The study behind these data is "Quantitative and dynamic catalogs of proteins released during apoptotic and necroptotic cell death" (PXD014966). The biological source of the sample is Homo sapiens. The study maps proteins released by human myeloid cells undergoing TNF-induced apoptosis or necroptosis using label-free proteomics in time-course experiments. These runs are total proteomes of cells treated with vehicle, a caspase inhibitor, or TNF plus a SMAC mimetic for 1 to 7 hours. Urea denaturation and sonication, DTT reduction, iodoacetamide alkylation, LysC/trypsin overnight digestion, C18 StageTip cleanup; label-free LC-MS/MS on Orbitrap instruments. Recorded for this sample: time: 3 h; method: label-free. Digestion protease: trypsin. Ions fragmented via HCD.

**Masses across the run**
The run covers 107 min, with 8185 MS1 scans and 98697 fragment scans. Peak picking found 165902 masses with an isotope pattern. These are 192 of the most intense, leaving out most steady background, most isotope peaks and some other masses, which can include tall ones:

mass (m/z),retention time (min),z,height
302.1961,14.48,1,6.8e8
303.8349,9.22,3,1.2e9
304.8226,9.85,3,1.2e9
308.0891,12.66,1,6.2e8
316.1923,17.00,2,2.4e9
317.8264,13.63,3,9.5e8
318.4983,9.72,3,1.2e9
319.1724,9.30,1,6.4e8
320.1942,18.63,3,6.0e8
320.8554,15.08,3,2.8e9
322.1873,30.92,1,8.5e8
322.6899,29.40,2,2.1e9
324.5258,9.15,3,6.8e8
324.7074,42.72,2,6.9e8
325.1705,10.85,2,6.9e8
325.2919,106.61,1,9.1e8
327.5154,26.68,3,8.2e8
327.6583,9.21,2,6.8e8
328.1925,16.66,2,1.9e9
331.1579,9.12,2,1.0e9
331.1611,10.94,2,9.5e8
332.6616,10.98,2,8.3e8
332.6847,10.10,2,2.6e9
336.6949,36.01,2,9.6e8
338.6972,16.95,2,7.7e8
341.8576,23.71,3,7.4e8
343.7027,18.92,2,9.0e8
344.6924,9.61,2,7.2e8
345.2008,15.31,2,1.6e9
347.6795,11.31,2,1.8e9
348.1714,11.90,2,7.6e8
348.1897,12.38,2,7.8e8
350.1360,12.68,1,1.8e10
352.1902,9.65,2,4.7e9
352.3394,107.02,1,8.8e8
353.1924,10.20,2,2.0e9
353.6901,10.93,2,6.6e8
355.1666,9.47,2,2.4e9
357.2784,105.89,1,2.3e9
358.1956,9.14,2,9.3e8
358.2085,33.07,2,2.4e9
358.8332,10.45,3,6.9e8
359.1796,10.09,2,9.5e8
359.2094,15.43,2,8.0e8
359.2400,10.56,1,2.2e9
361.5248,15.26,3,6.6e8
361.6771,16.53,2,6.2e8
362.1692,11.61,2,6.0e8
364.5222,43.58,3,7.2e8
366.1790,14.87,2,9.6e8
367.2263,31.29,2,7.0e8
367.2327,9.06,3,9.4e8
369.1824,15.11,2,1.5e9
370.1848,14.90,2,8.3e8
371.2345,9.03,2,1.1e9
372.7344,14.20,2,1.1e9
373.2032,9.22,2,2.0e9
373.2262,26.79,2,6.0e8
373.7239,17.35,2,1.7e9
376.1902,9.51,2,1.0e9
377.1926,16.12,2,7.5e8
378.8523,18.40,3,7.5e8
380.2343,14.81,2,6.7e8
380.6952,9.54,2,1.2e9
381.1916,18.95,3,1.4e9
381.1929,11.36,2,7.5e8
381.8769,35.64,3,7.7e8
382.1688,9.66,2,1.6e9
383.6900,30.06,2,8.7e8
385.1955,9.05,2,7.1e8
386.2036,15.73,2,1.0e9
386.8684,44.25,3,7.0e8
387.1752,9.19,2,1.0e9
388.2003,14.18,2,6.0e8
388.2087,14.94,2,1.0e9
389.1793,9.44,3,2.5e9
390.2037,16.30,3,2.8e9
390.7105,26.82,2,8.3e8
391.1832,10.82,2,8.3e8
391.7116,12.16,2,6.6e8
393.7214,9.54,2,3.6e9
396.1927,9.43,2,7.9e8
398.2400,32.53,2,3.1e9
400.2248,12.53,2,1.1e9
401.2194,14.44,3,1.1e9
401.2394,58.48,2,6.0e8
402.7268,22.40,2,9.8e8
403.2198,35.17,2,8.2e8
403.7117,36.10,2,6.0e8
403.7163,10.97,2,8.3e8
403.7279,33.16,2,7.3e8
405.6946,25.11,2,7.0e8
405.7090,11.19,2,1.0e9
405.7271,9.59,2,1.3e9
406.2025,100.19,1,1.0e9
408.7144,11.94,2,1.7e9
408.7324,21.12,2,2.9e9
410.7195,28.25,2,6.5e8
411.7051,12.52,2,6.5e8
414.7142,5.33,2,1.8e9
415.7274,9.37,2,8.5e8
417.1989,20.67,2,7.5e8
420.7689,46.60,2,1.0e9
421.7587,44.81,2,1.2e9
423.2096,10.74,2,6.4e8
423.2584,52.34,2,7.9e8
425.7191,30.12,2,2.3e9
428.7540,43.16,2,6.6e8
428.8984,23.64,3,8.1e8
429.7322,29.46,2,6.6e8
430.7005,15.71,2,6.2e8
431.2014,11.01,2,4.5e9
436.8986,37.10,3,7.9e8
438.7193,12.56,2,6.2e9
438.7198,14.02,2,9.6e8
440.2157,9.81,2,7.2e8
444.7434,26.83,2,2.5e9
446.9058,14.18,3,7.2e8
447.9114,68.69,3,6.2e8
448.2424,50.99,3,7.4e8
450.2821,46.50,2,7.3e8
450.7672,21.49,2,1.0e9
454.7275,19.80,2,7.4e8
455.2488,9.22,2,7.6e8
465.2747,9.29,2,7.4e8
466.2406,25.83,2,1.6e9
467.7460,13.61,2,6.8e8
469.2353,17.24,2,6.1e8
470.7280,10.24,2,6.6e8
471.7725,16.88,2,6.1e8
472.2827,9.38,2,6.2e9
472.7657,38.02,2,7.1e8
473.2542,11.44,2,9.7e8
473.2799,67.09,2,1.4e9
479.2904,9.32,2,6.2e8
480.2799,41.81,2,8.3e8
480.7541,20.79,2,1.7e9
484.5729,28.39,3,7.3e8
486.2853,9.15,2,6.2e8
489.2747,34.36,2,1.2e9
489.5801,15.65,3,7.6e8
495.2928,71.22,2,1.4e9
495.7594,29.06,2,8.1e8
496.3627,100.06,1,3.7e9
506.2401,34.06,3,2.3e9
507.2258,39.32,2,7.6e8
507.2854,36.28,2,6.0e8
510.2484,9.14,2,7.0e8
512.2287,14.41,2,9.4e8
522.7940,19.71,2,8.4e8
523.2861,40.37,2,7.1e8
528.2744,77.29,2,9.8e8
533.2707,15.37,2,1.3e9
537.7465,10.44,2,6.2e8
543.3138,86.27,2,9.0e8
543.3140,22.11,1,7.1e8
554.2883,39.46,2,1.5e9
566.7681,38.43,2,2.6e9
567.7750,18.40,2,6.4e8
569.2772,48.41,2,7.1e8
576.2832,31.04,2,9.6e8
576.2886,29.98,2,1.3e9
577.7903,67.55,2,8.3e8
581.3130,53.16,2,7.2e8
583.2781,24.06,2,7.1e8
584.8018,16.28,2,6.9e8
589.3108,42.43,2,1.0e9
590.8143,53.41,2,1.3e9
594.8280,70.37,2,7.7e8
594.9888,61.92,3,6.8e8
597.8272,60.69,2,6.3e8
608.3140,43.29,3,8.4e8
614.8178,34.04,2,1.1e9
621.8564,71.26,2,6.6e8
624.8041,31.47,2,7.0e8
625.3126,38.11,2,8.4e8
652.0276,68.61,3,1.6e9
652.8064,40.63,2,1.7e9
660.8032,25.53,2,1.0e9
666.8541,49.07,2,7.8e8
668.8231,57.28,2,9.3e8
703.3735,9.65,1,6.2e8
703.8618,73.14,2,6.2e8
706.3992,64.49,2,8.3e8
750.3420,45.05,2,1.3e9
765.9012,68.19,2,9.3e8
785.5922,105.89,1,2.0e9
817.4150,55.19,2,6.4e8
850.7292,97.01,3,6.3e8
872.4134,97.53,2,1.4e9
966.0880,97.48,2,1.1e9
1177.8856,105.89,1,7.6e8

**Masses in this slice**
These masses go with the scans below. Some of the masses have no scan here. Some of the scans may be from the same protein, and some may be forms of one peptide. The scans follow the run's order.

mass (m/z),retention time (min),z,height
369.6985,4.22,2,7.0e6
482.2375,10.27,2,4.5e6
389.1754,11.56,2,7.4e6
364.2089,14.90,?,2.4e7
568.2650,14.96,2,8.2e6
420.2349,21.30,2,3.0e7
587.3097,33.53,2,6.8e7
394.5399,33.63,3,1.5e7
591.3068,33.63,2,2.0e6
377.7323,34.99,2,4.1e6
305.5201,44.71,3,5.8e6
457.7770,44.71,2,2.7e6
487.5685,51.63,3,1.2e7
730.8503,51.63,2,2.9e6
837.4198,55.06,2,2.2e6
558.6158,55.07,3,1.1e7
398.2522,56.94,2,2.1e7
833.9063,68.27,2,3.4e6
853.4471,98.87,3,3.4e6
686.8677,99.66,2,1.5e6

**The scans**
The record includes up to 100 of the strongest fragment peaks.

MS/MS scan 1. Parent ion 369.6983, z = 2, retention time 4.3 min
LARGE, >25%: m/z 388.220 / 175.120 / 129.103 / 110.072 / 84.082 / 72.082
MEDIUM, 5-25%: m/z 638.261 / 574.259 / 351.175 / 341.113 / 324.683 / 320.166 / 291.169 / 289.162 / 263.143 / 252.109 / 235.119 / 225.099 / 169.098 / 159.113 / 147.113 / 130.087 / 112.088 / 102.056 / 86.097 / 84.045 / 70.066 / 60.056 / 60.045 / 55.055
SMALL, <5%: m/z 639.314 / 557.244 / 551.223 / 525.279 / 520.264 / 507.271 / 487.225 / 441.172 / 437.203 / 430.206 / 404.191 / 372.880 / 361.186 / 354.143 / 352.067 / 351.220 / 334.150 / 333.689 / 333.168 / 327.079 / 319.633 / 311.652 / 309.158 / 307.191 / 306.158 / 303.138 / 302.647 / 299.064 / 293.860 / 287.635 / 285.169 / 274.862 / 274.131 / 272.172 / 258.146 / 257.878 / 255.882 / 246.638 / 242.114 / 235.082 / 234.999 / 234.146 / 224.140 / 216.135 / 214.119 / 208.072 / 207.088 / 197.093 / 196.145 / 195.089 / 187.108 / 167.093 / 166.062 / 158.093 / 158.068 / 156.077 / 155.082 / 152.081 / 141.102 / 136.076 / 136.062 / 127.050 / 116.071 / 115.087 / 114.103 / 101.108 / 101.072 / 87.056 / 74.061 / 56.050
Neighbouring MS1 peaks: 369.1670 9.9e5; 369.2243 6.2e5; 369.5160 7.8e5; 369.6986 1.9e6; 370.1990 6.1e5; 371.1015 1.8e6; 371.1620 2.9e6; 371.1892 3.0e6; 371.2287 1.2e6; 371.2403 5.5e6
Peptide: VNHPGSK
Confidence in the match: 99%
Close rivals: none found
Source protein: Nucleobindin-2 (NUCB2, P80303)
Peak identities:
60.045	imm(S)
70.066	imm(P)
72.082	imm(V)
84.082	imm(K-NH3)
87.056	imm(N)
101.108	imm(K)
110.072	imm(H)
129.103	y1-H2O
130.087	y1-NH3
147.113	y1
155.082	internal PG
197.093	b2-NH3
214.119	b2
216.135	y2-H2O
234.146	y2
235.119	internal HP
242.114	internal PGS
252.109	internal NH
263.143	y5++
291.169	y3
311.652	y6-NH3++
320.166	y6++
333.168	b3-H2O
334.150	b3-NH3
351.175	b3
361.186	p-NH3++
388.220	y4
507.271	y5-H2O
525.279	y5
639.314	y6

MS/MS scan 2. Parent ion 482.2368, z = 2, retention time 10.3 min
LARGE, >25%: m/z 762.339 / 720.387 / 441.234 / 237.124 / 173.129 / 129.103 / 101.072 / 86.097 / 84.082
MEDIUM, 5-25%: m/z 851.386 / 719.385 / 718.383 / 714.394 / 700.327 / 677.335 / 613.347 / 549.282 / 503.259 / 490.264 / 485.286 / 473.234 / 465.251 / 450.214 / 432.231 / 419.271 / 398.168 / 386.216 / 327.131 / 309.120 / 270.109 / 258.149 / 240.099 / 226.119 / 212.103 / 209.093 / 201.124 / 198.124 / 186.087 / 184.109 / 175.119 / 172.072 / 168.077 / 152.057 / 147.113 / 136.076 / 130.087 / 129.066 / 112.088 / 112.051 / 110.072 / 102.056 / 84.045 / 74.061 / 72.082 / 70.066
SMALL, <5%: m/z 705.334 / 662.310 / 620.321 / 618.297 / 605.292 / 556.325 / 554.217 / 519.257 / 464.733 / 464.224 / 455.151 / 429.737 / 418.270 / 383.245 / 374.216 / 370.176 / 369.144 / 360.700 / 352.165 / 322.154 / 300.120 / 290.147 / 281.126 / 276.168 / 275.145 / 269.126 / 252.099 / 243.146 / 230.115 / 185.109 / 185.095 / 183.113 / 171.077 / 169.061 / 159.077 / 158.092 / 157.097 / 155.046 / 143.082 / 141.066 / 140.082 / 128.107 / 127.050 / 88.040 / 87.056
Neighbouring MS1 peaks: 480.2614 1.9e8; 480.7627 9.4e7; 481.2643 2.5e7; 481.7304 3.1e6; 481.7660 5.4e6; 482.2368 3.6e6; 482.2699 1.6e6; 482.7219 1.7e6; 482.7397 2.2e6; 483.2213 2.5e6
Peptide: QGTGAVQM[Oxidation]R
Confidence in the match: 99%
Close rivals: none found
Source protein: Rho GTPase-activating protein 15 (ARHGAP15, Q53QZ3)
Peak identities:
72.082	imm(V)
74.061	imm(T)
84.045	imm(Q-NH3)
101.072	a1
112.088	imm(R-NH3)
158.092	a2
168.077	b2-H2O
169.061	b2-NH3
175.119	y1
186.087	b2
243.146	y4-CH4SO++
269.126	b3-H2O
270.109	b3-NH3
275.145	y4++
322.154	y2
327.131	b4-NH3
386.216	y3-CH4SO
398.168	b5-NH3
450.214	y3
473.234	p-H2O++
485.286	y4-CH4SO
549.282	y4
556.325	y5-CH4SO
613.347	y6-CH4SO
620.321	y5
677.335	y6
714.394	y7-CH4SO

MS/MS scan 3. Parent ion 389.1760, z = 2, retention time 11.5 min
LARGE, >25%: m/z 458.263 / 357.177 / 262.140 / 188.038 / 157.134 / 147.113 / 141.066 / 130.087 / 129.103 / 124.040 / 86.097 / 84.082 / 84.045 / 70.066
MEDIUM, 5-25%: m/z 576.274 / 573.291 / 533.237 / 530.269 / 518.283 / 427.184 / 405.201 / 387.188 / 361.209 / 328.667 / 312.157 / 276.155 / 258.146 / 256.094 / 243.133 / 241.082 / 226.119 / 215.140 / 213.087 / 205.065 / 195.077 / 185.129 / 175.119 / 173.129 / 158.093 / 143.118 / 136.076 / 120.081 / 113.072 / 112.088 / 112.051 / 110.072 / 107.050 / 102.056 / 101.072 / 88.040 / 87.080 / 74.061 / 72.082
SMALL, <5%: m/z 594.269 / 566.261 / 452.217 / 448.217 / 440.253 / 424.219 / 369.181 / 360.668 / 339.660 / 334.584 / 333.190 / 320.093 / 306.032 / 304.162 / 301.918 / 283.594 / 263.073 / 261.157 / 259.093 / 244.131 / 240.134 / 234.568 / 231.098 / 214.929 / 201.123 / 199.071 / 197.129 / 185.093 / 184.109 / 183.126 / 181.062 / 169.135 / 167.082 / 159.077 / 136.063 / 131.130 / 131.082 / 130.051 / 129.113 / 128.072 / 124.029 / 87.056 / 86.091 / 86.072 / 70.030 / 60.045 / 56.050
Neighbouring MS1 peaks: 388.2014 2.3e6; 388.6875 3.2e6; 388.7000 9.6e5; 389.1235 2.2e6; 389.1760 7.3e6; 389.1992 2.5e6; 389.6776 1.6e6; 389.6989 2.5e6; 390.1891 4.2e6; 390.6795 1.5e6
Peptide: GM[Oxidation]DPVDK
Confidence in the match: 99%
Close rivals: none found
Source protein: Exportin-T (XPOT, O43592)
Peak identities:
70.066	imm(P)
72.082	imm(V)
84.082	imm(K-NH3)
88.040	imm(D)
129.103	y1-H2O
130.087	y1-NH3
141.066	b2-CH4SO
147.113	y1
205.065	b2
244.131	y2-H2O
256.094	b3-CH4SO
262.140	y2
312.157	internal DPV
320.093	b3
328.667	y6-CH4SO++
357.177	p-CH4SO++
360.668	y6++
361.209	y3
427.184	internal DPVD
440.253	y4-H2O
452.217	b5-CH4SO
458.263	y4
573.291	y5

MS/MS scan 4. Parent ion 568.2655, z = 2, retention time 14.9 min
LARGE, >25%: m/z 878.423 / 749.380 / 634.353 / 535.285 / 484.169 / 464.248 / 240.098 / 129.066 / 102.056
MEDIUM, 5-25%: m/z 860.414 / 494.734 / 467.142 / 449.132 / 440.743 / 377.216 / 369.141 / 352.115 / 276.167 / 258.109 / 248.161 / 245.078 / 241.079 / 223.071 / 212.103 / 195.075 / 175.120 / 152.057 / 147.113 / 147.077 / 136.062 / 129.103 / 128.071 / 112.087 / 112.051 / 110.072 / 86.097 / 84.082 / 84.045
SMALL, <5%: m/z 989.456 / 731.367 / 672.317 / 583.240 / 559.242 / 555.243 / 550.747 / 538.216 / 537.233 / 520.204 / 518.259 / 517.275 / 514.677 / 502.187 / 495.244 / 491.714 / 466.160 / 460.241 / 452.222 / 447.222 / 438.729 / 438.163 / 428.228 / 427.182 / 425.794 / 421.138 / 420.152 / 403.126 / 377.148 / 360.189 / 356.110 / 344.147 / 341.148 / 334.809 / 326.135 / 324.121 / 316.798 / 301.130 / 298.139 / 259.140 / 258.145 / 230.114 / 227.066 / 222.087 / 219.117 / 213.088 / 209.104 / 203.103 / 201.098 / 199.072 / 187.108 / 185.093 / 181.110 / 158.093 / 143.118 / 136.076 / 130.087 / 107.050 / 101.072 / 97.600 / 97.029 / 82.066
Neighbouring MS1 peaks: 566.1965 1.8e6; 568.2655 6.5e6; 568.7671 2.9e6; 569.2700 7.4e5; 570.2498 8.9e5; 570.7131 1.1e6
Peptide: EQEDVASTTR
Confidence in the match: 99%
Close rivals: none found
Source protein: E3 UFM1-protein ligase 1 (UFL1, O94874)
Peak identities:
84.045	imm(E-H2O)
101.072	imm(Q)
102.056	a1
112.087	imm(R-NH3)
158.093	y1-NH3
175.120	y1
185.093	internal TT-H2O
203.103	internal TT
227.066	internal ED-H2O
230.114	a2
240.098	b2-H2O
241.079	b2-NH3
245.078	internal ED
258.109	b2
258.145	internal VAS
259.140	y2-NH3
276.167	y2
326.135	internal EDV-H2O
344.147	internal EDV
360.189	y3-NH3
369.141	b3-H2O
377.216	y3
447.222	y4-NH3
464.248	y4
484.169	b4-H2O
494.734	y9-H2O++
517.275	y5-H2O
518.259	y5-NH3
535.285	y5
583.240	b5-H2O
634.353	y6
731.367	y7-H2O
749.380	y7
860.414	y8-H2O
878.423	y8
989.456	y9-NH3

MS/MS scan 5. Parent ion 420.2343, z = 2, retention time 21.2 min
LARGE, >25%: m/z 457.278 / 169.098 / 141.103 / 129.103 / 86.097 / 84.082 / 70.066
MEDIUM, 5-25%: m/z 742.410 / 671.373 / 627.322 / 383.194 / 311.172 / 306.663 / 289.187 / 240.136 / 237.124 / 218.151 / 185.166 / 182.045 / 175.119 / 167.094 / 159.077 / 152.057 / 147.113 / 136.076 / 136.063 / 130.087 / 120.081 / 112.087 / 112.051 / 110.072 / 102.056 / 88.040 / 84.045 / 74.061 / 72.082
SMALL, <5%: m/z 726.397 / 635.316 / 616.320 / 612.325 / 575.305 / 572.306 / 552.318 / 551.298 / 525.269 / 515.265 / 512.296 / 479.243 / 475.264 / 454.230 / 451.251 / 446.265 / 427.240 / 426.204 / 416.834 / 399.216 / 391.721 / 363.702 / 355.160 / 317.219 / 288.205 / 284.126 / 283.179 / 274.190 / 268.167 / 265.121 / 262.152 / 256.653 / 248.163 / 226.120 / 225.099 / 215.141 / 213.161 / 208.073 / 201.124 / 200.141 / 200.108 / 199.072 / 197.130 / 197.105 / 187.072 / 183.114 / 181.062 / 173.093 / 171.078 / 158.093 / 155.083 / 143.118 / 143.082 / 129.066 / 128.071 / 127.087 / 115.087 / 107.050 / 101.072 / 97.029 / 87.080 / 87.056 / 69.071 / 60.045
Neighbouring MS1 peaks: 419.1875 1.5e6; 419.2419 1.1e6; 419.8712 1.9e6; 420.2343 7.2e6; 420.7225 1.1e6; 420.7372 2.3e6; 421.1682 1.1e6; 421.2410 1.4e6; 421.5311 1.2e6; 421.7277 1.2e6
Peptide: PAVDPAAAK
Confidence in the match: 99%
Close rivals: none found
Source protein: Anamorsin (CIAPIN1, Q6FI81)
Peak identities:
70.066	imm(P)
72.082	imm(V)
84.082	imm(K-NH3)
88.040	imm(D)
115.087	internal AA-CO
129.103	y1-H2O
130.087	y1-NH3
141.103	a2
143.082	internal AA
147.113	y1
169.098	b2
200.141	y2-H2O
201.124	y2-NH3
218.151	y2
240.136	internal PAA
268.167	b3
284.126	internal DPA
289.187	y3
311.172	internal PAAA
355.160	internal DPAA
383.194	b4
457.278	y5
572.306	y6
671.373	y7
742.410	y8

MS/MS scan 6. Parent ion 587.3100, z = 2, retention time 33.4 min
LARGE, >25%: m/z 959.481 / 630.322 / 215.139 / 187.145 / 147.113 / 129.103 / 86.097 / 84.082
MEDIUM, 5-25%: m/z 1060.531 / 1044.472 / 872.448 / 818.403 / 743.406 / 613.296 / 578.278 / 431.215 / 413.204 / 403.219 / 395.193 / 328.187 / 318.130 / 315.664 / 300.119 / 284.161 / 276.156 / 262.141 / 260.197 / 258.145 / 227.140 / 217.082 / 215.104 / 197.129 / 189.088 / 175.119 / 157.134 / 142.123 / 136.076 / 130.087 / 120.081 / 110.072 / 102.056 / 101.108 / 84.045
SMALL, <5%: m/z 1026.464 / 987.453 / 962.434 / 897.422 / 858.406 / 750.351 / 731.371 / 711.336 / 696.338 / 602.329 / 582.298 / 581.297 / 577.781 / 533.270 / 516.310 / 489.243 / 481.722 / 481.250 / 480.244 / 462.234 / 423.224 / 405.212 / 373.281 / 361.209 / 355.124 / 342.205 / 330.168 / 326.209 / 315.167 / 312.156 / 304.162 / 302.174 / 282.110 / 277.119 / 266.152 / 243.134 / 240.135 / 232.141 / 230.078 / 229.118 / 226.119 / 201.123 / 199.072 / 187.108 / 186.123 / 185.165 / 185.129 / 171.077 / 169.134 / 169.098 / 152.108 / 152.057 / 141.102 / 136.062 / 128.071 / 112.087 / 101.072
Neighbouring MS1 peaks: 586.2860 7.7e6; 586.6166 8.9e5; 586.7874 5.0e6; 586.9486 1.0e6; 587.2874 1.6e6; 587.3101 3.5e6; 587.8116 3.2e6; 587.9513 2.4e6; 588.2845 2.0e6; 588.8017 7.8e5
Peptide: ITSEIPQTER
Confidence in the match: 99%
Close rivals: none found
Source protein: SAP domain-containing ribonucleoprotein (SARNP, P82979)
Peak identities:
84.045	imm(E-H2O)
86.097	imm(L/I)
101.072	imm(Q)
102.056	imm(E)
112.087	imm(R-NH3)
171.077	internal TS-H2O
175.119	y1
187.145	a2
189.088	internal TS
197.129	b2-H2O
199.072	internal SE-H2O
215.139	b2
217.082	internal SE
226.119	internal PQ
243.134	internal EI
284.161	b3-H2O
300.119	internal TSE-H2O
302.174	b3
304.162	y2
312.156	internal SEI-H2O
315.664	y5++
318.130	internal TSE
330.168	internal SEI
403.219	a4
405.212	y3
413.204	b4-H2O
431.215	b4
480.244	y8++
533.270	y4
613.296	y5-NH3
630.322	y5
743.406	y6
872.448	y7
959.481	y8
1060.531	y9
Probably mixed in: KGEFETGFEK [z=2] - y1 147.113, b2 186.123, y2 276.156, b3 315.167, y3 423.224, b4 462.234, y5 581.297

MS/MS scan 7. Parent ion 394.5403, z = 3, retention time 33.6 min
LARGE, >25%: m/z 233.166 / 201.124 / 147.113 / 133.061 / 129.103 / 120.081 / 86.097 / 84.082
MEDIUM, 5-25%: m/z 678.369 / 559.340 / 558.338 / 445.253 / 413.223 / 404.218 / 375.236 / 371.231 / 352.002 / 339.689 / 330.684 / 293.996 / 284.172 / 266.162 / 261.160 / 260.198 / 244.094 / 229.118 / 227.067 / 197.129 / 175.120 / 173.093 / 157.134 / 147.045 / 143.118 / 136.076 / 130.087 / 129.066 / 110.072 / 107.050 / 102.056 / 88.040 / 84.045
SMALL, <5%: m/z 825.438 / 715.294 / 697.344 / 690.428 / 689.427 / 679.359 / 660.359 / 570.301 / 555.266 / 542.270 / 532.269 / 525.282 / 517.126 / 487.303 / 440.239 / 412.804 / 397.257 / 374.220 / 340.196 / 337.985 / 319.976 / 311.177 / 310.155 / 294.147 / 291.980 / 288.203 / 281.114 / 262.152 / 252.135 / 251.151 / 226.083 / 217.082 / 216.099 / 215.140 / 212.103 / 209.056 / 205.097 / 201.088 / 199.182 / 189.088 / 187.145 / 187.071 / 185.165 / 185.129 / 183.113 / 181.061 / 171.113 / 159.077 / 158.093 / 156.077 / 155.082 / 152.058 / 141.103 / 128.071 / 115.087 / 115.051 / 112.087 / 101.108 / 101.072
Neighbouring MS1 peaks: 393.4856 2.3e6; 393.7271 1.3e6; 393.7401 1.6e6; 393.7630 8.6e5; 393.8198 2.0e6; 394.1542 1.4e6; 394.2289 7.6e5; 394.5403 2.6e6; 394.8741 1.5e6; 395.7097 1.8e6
Peptide: DQIFGSHLHK
Confidence in the match: 99%
Close rivals: none found
Source protein: Rho GTPase-activating protein 15 (ARHGAP15, Q53QZ3)
Peak identities:
84.045	imm(Q-NH3)
84.082	imm(K-NH3)
86.097	imm(L/I)
88.040	a1
101.072	imm(Q)
101.108	imm(K)
110.072	imm(H)
120.081	imm(F)
129.103	y1-H2O
130.087	y1-NH3
147.113	y1
216.099	a2
226.083	b2-H2O
227.067	b2-NH3
244.094	b2
266.162	y2-H2O
284.172	y2
311.177	y5++
330.684	y6-H2O++
339.689	y6++
397.257	y3
404.218	y7-H2O++
413.223	y7++
525.282	y9-NH3++
660.359	y6-H2O
678.369	y6
825.438	y7

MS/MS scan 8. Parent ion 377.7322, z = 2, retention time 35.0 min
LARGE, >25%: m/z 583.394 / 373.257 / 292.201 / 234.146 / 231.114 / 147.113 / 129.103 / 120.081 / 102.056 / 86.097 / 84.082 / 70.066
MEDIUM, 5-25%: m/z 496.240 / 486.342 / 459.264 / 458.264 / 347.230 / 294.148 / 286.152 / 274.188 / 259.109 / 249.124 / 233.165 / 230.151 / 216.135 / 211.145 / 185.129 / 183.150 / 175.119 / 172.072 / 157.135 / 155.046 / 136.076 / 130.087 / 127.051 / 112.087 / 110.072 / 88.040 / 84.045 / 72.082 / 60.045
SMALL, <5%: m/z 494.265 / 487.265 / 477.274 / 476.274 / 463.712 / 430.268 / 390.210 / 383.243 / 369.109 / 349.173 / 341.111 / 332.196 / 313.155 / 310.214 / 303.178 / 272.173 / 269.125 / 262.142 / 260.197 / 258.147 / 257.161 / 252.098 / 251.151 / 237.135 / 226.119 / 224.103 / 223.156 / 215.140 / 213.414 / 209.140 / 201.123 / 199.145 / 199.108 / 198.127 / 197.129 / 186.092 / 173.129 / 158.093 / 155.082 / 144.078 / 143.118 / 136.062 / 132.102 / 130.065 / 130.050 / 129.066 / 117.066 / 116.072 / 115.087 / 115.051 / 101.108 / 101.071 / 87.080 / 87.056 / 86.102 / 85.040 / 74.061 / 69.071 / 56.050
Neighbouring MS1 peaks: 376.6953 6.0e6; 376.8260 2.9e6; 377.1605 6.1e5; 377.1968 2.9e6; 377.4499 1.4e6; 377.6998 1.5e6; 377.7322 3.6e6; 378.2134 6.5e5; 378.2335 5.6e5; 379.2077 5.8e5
Peptide: GNPLVVR
Confidence in the match: 95%
Close rivals: none found
Source protein: Leucine-rich repeat-containing protein 58 (LRRC58, Q96CX6)
Peak identities:
70.066	imm(P)
72.082	imm(V)
86.097	imm(L/I)
87.056	imm(N)
112.087	imm(R-NH3)
144.078	a2
155.046	b2-NH3
158.093	y1-NH3
172.072	b2
175.119	y1
252.098	b3-NH3
257.161	y2-NH3
269.125	b3
274.188	y2
292.201	y5++
310.214	internal PLV
373.257	y3
486.342	y4
583.394	y5

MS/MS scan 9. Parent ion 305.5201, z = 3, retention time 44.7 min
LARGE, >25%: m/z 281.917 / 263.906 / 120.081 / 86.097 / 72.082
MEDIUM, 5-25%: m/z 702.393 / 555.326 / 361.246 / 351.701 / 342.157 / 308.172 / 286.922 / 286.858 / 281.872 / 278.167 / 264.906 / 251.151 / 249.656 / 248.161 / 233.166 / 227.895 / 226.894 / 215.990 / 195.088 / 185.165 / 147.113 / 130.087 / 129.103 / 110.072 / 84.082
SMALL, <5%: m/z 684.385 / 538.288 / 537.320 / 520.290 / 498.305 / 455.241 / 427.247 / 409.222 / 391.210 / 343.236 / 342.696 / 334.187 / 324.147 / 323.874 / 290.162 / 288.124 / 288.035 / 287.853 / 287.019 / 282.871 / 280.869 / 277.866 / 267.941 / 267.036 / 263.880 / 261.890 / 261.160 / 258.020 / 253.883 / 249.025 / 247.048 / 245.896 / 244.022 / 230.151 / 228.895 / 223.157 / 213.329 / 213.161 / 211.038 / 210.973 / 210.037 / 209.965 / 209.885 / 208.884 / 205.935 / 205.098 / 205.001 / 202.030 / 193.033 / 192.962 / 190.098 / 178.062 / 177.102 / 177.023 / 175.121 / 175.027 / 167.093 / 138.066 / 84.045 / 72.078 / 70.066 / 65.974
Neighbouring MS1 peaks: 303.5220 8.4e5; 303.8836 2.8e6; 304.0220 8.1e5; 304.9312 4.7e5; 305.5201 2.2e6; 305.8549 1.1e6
Peptide: VLFGHLTK
Confidence in the match: 99%
Close rivals: none found
Source protein: Rho GTPase-activating protein 15 (ARHGAP15, Q53QZ3)
Peak identities:
72.082	imm(V)
84.082	imm(K-NH3)
86.097	imm(L/I)
110.072	imm(H)
120.081	imm(F)
129.103	y1-H2O
130.087	y1-NH3
147.113	y1
167.093	internal GH-CO
177.102	internal FG-CO
185.165	a2
195.088	internal GH
205.098	internal FG
213.161	b2
223.157	internal HL-CO
230.151	y2-H2O
233.166	internal LF-CO
248.161	y2
249.656	y4++
251.151	internal HL
261.160	internal LF
278.167	y5++
308.172	internal GHL
342.157	internal FGH
342.696	y6-H2O++
343.236	y3-H2O
351.701	y6++
361.246	y3
409.222	internal GHLT
455.241	internal LFGH
498.305	y4
537.320	y5-H2O
555.326	y5
684.385	y6-H2O
702.393	y6

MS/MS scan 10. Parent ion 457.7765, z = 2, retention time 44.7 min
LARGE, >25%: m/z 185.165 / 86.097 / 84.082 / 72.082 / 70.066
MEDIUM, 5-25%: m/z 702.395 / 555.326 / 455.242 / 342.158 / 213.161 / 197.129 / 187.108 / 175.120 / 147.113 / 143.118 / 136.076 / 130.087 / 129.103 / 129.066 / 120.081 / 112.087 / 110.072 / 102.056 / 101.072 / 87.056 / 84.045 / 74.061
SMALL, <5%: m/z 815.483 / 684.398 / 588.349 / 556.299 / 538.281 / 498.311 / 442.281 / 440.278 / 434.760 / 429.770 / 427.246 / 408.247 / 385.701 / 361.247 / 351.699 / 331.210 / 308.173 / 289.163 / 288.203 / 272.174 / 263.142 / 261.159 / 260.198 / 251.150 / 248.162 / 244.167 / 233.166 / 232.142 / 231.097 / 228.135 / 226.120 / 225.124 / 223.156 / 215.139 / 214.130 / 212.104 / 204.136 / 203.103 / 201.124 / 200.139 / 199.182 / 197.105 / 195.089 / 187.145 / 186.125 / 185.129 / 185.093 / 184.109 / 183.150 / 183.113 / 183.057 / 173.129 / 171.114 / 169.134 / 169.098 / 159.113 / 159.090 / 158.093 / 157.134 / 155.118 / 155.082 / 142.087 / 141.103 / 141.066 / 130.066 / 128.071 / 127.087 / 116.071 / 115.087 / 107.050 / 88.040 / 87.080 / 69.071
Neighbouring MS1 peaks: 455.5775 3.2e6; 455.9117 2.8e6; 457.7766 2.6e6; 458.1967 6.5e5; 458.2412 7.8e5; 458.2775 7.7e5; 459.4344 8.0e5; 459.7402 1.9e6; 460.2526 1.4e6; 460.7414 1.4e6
The same neutral mass as scan 9, at another charge and at about the same time. The peaks in common include that scan's b2, y1, y2, y3, y4, y5, y6 and y6++.
Peptide: VLFGHLTK
Confidence in the match: 99%
Close rivals: none found
Source protein: Rho GTPase-activating protein 15 (ARHGAP15, Q53QZ3)
Peak identities:
72.082	imm(V)
74.061	imm(T)
84.082	imm(K-NH3)
86.097	imm(L/I)
110.072	imm(H)
120.081	imm(F)
129.103	y1-H2O
130.087	y1-NH3
147.113	y1
185.165	a2
187.145	internal LT-CO
195.089	internal GH
197.129	internal LT-H2O
213.161	b2
215.139	internal LT
223.156	internal HL-CO
233.166	internal LF-CO
248.162	y2
251.150	internal HL
261.159	internal LF
308.173	internal GHL
342.158	internal FGH
351.699	y6++
361.247	y3
408.247	y7++
455.242	internal LFGH
498.311	y4
555.326	y5
702.395	y6
815.483	y7

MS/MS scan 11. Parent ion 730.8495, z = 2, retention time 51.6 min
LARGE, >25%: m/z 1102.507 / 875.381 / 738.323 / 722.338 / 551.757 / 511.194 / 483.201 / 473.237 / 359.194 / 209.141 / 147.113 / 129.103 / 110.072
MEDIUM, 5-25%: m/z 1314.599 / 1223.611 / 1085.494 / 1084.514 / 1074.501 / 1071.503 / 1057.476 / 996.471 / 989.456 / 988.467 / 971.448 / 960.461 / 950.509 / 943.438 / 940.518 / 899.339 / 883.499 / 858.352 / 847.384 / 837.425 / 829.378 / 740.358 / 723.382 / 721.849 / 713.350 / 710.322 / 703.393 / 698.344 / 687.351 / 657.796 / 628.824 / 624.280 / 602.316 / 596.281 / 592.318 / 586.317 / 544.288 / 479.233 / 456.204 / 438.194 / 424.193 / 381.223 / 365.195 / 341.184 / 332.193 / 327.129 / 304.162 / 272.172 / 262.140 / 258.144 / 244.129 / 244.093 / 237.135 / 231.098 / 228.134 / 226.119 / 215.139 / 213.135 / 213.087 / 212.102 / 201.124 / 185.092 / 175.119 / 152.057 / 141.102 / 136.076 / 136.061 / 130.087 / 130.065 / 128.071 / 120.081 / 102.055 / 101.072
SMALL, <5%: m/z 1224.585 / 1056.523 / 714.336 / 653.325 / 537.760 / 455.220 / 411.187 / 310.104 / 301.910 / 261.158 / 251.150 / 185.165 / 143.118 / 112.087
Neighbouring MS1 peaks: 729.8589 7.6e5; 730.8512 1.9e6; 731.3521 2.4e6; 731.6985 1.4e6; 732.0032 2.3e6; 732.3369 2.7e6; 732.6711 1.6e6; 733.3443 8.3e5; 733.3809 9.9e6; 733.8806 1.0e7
Peptide: [Gln->pyro-Glu]-QFDHLNHLNPDK
Confidence in the match: 99%
Close rivals: none found
Source protein: Nucleobindin-2 (NUCB2, P80303)
Peak identities:
101.072	imm(Q)
110.072	imm(H)
120.081	imm(F)
129.103	y1-H2O
130.087	y1-NH3
147.113	y1
185.092	internal PD-CO
212.102	internal NP
213.087	internal PD
228.134	internal LN
244.129	y2-H2O
251.150	internal HL
262.140	y2
327.129	internal NPD
341.184	y3-H2O
359.194	y3
365.195	internal HLN
438.194	b7++
473.237	y4
483.201	a4
511.194	b4
544.288	y9++
551.757	b9++
586.317	y5
596.281	a5
624.280	b5
657.796	b11++
721.849	p-H2O++
722.338	p-NH3++
723.382	y6
738.323	b6
837.425	y7
847.384	a7
858.352	b7-NH3
875.381	b7
950.509	y8
971.448	b8-NH3
988.467	b8
1102.507	b9
1314.599	b11

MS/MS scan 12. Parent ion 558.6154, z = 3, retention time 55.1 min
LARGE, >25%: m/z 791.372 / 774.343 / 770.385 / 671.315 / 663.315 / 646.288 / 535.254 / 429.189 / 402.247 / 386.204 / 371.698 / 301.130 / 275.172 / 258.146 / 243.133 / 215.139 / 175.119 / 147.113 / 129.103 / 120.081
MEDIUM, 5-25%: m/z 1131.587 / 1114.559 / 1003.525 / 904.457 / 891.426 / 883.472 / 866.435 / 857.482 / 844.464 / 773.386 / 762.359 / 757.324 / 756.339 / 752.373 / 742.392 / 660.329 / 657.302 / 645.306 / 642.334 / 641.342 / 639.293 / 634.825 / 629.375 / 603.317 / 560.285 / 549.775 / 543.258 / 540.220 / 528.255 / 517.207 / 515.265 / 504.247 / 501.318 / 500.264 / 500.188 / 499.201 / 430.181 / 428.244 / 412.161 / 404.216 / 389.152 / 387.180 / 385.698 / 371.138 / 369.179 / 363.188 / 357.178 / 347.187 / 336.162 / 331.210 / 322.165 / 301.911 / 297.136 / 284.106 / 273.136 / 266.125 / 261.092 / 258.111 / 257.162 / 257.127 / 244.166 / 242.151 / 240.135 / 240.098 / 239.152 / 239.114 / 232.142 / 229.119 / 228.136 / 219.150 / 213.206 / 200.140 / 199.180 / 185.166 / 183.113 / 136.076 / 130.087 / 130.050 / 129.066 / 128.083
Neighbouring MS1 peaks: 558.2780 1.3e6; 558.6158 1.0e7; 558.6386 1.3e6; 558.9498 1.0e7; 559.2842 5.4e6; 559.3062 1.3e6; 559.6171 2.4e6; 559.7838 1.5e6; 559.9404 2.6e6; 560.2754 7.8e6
Peptide: LEYHQVIQQMEQK
Confidence in the match: 99%
Close rivals: none found
Source protein: Nucleobindin-2 (NUCB2, P80303)
Peak identities:
129.103	y1-H2O
130.087	y1-NH3
136.076	imm(Y)
147.113	y1
200.140	internal QV-CO
215.139	a2
228.136	internal QV
240.098	internal EQ-H2O
242.151	internal IQ
243.133	b2
257.127	internal QQ
257.162	y2-H2O
258.111	internal EQ
258.146	y2-NH3
261.092	internal ME
266.125	internal HQ
273.136	internal YH-CO
275.172	y2
301.130	internal YH
336.162	b5++
371.138	internal QME-H2O
385.698	b6++
386.204	y3-H2O
389.152	internal QME
404.216	y3
429.189	internal YHQ
515.265	a4
517.207	internal QQME
528.255	internal YHQV
535.254	y4
543.258	b4
634.825	y10++
645.306	y5-H2O
646.288	y5-NH3
663.315	y5
671.315	b5
742.392	a6
752.373	b6-H2O
770.385	b6
774.343	y6-NH3
791.372	y6
866.435	b7-NH3
883.472	b7
904.457	y7
1003.525	y8
1114.559	y9-NH3
1131.587	y9
Probably mixed in: FVQEVVQSQQVAVGR [z=3] - y1 175.119, y2 232.142, y3 331.210, y4 402.247, y5 501.318, b4 504.247, b5 603.317, y6 629.375, y8 844.464

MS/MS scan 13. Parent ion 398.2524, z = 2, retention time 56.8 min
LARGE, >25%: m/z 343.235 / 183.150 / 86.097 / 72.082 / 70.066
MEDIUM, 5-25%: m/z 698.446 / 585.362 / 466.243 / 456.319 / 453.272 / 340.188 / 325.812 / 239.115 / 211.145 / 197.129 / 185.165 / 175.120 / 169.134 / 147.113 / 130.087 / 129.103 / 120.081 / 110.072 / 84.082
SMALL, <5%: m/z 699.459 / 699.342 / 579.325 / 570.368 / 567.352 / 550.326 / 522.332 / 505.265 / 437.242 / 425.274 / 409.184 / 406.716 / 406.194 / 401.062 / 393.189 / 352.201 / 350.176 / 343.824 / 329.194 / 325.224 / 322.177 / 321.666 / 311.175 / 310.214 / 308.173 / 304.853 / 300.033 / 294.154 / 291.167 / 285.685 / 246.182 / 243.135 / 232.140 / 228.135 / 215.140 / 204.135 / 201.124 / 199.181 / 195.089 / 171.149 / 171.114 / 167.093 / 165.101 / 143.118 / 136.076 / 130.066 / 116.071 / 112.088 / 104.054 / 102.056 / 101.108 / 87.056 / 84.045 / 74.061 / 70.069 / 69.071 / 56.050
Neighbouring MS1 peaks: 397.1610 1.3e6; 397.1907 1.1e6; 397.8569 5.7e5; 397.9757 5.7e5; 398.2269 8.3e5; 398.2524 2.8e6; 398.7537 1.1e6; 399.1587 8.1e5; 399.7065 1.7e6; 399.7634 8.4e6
Peptide: PIELPVK
Confidence in the match: 99%
Close rivals: none found
Source protein: SAP domain-containing ribonucleoprotein (SARNP, P82979)
Peak identities:
70.066	imm(P)
72.082	imm(V)
84.045	imm(E-H2O)
84.082	imm(K-NH3)
86.097	imm(L/I)
101.108	imm(K)
102.056	imm(E)
129.103	y1-H2O
130.087	y1-NH3
147.113	y1
169.134	internal PV-CO
183.150	a2
197.129	internal PV
211.145	b2
215.140	internal IE-CO
243.135	internal IE
246.182	y2
310.214	internal LPV
322.177	b3-H2O
325.224	y3-H2O
340.188	b3
343.235	y3
425.274	a4
453.272	b4
456.319	y4
522.332	a5
550.326	b5
567.352	y5-H2O
585.362	y5
698.446	y6

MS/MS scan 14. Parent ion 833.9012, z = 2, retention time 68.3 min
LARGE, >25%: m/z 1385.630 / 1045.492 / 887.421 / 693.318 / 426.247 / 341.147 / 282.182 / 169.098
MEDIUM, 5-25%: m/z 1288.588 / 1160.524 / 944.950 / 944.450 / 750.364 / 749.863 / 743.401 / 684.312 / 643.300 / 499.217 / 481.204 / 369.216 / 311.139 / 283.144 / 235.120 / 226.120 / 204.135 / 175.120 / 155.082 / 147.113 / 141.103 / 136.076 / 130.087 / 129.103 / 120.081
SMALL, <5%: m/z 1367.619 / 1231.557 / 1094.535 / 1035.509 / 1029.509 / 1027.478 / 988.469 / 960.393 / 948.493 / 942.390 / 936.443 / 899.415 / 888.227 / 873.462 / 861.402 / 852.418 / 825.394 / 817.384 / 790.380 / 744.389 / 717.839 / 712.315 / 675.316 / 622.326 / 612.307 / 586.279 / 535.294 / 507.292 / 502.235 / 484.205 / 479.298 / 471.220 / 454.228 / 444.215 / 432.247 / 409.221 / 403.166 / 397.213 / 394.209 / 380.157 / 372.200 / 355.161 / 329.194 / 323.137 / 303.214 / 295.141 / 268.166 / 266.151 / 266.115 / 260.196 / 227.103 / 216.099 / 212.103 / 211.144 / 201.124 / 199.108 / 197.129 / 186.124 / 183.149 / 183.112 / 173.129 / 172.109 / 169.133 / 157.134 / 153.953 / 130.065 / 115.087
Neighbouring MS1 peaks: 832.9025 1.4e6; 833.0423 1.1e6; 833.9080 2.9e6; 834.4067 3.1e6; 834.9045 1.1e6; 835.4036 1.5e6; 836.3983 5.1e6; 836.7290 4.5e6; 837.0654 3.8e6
Peptide: PALPGADGTPFGC[Carbamidomethyl]PPGR
Confidence in the match: 99%
Close rivals: none found
Source protein: Sterile alpha motif domain-containing protein 1 (SAMD1, Q6SPF0)
Peak identities:
120.081	imm(F)
141.103	a2
155.082	internal PG
169.098	b2
175.120	y1
183.149	internal LP-CO
199.108	internal TP
211.144	internal LP
226.120	internal PGA
268.166	internal LPG
282.182	b3
329.194	y3
341.147	internal PGAD
409.221	y4-NH3
426.247	y4
444.215	y8++
479.298	a6
499.217	internal PGADGT
507.292	b6
586.279	y5
622.326	b7
643.300	y6
684.312	y14-H2O++
693.318	y14++
749.863	y15++
750.364	y15++ M+1
825.394	p-NH3++
887.421	y8
988.469	y9
1027.478	y10-H2O
1045.492	y10
1160.524	y11
1231.557	y12
1288.588	y13
1367.619	y14-H2O
1385.630	y14

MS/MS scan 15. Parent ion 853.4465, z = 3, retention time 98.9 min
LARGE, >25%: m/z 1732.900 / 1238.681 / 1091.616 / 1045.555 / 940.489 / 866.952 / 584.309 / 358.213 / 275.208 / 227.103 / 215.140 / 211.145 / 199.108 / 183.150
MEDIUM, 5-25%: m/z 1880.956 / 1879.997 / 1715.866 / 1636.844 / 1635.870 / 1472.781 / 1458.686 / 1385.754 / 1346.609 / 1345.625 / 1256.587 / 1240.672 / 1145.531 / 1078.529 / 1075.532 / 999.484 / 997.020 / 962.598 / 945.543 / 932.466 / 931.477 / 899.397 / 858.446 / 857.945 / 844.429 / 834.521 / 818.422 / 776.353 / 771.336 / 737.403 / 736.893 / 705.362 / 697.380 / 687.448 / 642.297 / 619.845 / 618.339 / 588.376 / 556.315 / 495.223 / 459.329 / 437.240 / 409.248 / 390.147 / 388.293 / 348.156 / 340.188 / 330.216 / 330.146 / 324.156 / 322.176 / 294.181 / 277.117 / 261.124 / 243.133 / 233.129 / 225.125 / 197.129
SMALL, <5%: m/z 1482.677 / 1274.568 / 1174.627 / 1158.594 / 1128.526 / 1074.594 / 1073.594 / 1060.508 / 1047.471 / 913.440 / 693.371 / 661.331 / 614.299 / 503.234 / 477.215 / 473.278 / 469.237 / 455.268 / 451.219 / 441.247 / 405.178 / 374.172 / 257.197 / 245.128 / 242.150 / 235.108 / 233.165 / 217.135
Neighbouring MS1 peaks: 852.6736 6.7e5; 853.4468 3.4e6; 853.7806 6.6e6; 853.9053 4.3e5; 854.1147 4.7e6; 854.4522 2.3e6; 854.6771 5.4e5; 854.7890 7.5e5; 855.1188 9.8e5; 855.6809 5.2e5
Peptide: ELPEPLFPYSFFEQFVEAIKK
Confidence in the match: 99%
Close rivals: none found
Source protein: Rho GTPase-activating protein 15 (ARHGAP15, Q53QZ3)
Peak identities:
183.150	internal LP-CO
199.108	internal PE-CO
211.145	internal LP
215.140	a2
217.135	internal FP-CO
225.125	b2-H2O
227.103	internal PE
233.129	internal PY-CO
235.108	internal SF
243.133	b2
245.128	internal FP
257.197	y2-H2O
261.124	internal PY
275.208	y2
277.117	internal FE
322.176	b3-H2O
324.156	internal PEP
330.146	internal PYS-H2O
340.188	b3
348.156	internal PYS
358.213	internal PLF
388.293	y3
405.178	internal FEQ
409.248	y7-NH3++
437.240	internal LPEP
451.219	b4-H2O
455.268	internal PLFP
459.329	y4
469.237	b4
473.278	y8-NH3++
495.223	internal FPYS
584.309	internal PEPLF
588.376	y5
619.845	y10++
642.297	internal PYSFF
687.448	y6
693.371	y11++
705.362	internal PLFPYS
736.893	y12++
771.336	internal PYSFFE
818.422	y13++
834.521	y7
857.945	y14-H2O++
858.446	y14-NH3++
866.952	y14++
931.477	y15-H2O++
940.489	y15++
945.543	y8-NH3
997.020	y16++
1045.555	y17++
1073.594	y9-H2O
1074.594	y9-NH3
1091.616	y9
1158.594	y19++
1238.681	y10
1385.754	y11
1472.781	y12
1635.870	y13
1715.866	y14-NH3
1732.900	y14
1879.997	y15

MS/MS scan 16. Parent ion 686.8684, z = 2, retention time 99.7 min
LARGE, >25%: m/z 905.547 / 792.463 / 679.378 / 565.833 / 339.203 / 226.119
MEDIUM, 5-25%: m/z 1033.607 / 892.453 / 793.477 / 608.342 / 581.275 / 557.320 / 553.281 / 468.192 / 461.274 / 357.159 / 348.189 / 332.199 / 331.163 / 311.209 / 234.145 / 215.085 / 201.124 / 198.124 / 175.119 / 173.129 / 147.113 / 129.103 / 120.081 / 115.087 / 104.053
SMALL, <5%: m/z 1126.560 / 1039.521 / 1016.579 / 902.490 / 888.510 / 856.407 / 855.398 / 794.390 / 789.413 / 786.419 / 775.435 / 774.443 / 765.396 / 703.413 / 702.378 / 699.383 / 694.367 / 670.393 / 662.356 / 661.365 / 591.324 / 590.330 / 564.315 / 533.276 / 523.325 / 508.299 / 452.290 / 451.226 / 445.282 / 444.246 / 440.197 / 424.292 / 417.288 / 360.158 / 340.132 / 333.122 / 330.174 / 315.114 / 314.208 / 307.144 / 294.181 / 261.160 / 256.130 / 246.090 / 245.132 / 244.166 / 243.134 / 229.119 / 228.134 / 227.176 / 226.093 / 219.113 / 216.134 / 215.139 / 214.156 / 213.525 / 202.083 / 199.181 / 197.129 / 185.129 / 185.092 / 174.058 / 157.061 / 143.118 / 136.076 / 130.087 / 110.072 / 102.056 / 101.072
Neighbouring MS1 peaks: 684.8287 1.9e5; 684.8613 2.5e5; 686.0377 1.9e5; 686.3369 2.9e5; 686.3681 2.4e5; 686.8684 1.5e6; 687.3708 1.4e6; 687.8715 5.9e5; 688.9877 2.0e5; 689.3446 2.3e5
Peptide: C[Pyro-carbamidomethyl]VPQIIAFLNSK
Confidence in the match: 75%
Close rivals: none found
Source protein: E3 UFM1-protein ligase 1 (UFL1, O94874), if the peptide is right
Peak identities:
101.072	imm(Q)
120.081	imm(F)
129.103	y1-H2O
130.087	y1-NH3
147.113	y1
185.129	internal IA
197.129	internal VP
198.124	internal PQ-CO
199.181	internal II-CO
202.083	internal NS
215.085	a2
216.134	y2-H2O
219.113	internal AF
226.119	internal PQ
227.176	internal II
228.134	internal LN
234.145	y2
261.160	internal FL
330.174	y3-H2O
331.163	y3-NH3
332.199	internal IAF
339.203	internal PQI
340.132	b3
348.189	y3
440.197	a4
444.246	y4-NH3
445.282	internal IIAF
452.290	internal PQII
461.274	y4
468.192	b4
508.299	y9-H2O++
523.325	internal PQIIA
553.281	a5
557.320	y10-NH3++
565.833	y10++
581.275	b5
590.330	y5-H2O
608.342	y5
661.365	y6-H2O
662.356	y6-NH3
670.393	internal PQIIAF
679.378	y6
694.367	b6
765.396	b7
775.435	y7-NH3
792.463	y7
905.547	y8
1016.579	y9-NH3
1033.607	y9

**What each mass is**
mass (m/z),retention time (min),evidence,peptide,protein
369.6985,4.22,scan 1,VNHPGSK,NUCB2
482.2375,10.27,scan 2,QGTGAVQM[Oxidation]R,ARHGAP15
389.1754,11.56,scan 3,GM[Oxidation]DPVDK,XPOT
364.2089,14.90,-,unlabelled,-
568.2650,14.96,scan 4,EQEDVASTTR,UFL1
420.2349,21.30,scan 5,PAVDPAAAK,CIAPIN1
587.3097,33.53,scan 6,ITSEIPQTER,SARNP
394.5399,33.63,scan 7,DQIFGSHLHK,ARHGAP15
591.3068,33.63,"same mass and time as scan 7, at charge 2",DQIFGSHLHK,ARHGAP15
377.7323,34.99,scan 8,GNPLVVR,LRRC58
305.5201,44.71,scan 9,VLFGHLTK,ARHGAP15
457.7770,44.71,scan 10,VLFGHLTK,ARHGAP15
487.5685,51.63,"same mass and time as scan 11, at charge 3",[Gln->pyro-Glu]-QFDHLNHLNPDK,NUCB2
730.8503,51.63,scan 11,[Gln->pyro-Glu]-QFDHLNHLNPDK,NUCB2
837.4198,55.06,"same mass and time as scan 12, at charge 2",LEYHQVIQQMEQK,NUCB2
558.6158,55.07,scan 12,LEYHQVIQQMEQK,NUCB2
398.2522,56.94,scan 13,PIELPVK,SARNP
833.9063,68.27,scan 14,PALPGADGTPFGC[Carbamidomethyl]PPGR,SAMD1
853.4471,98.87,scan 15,ELPEPLFPYSFFEQFVEAIKK,ARHGAP15
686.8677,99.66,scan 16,C[Pyro-carbamidomethyl]VPQIIAFLNSK (uncertain),"UFL1, if the peptide is right"

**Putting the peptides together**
- Scans 1, 11 and 12: 3 peptides of Nucleobindin-2 (NUCB2, P80303). These scans cover residues 138-149, 220-226 and 387-399 of its 420 residues.
- Scans 2, 7, 9, 10 and 15: 4 peptides of Rho GTPase-activating protein 15 (ARHGAP15, Q53QZ3). These scans cover residues 19-27, 276-285, 361-381 and 408-415 of its 475 residues.
- Scans 6 and 13: 2 peptides of SAP domain-containing ribonucleoprotein (SARNP, P82979). These scans cover residues 67-73 and 93-102 of its 210 residues.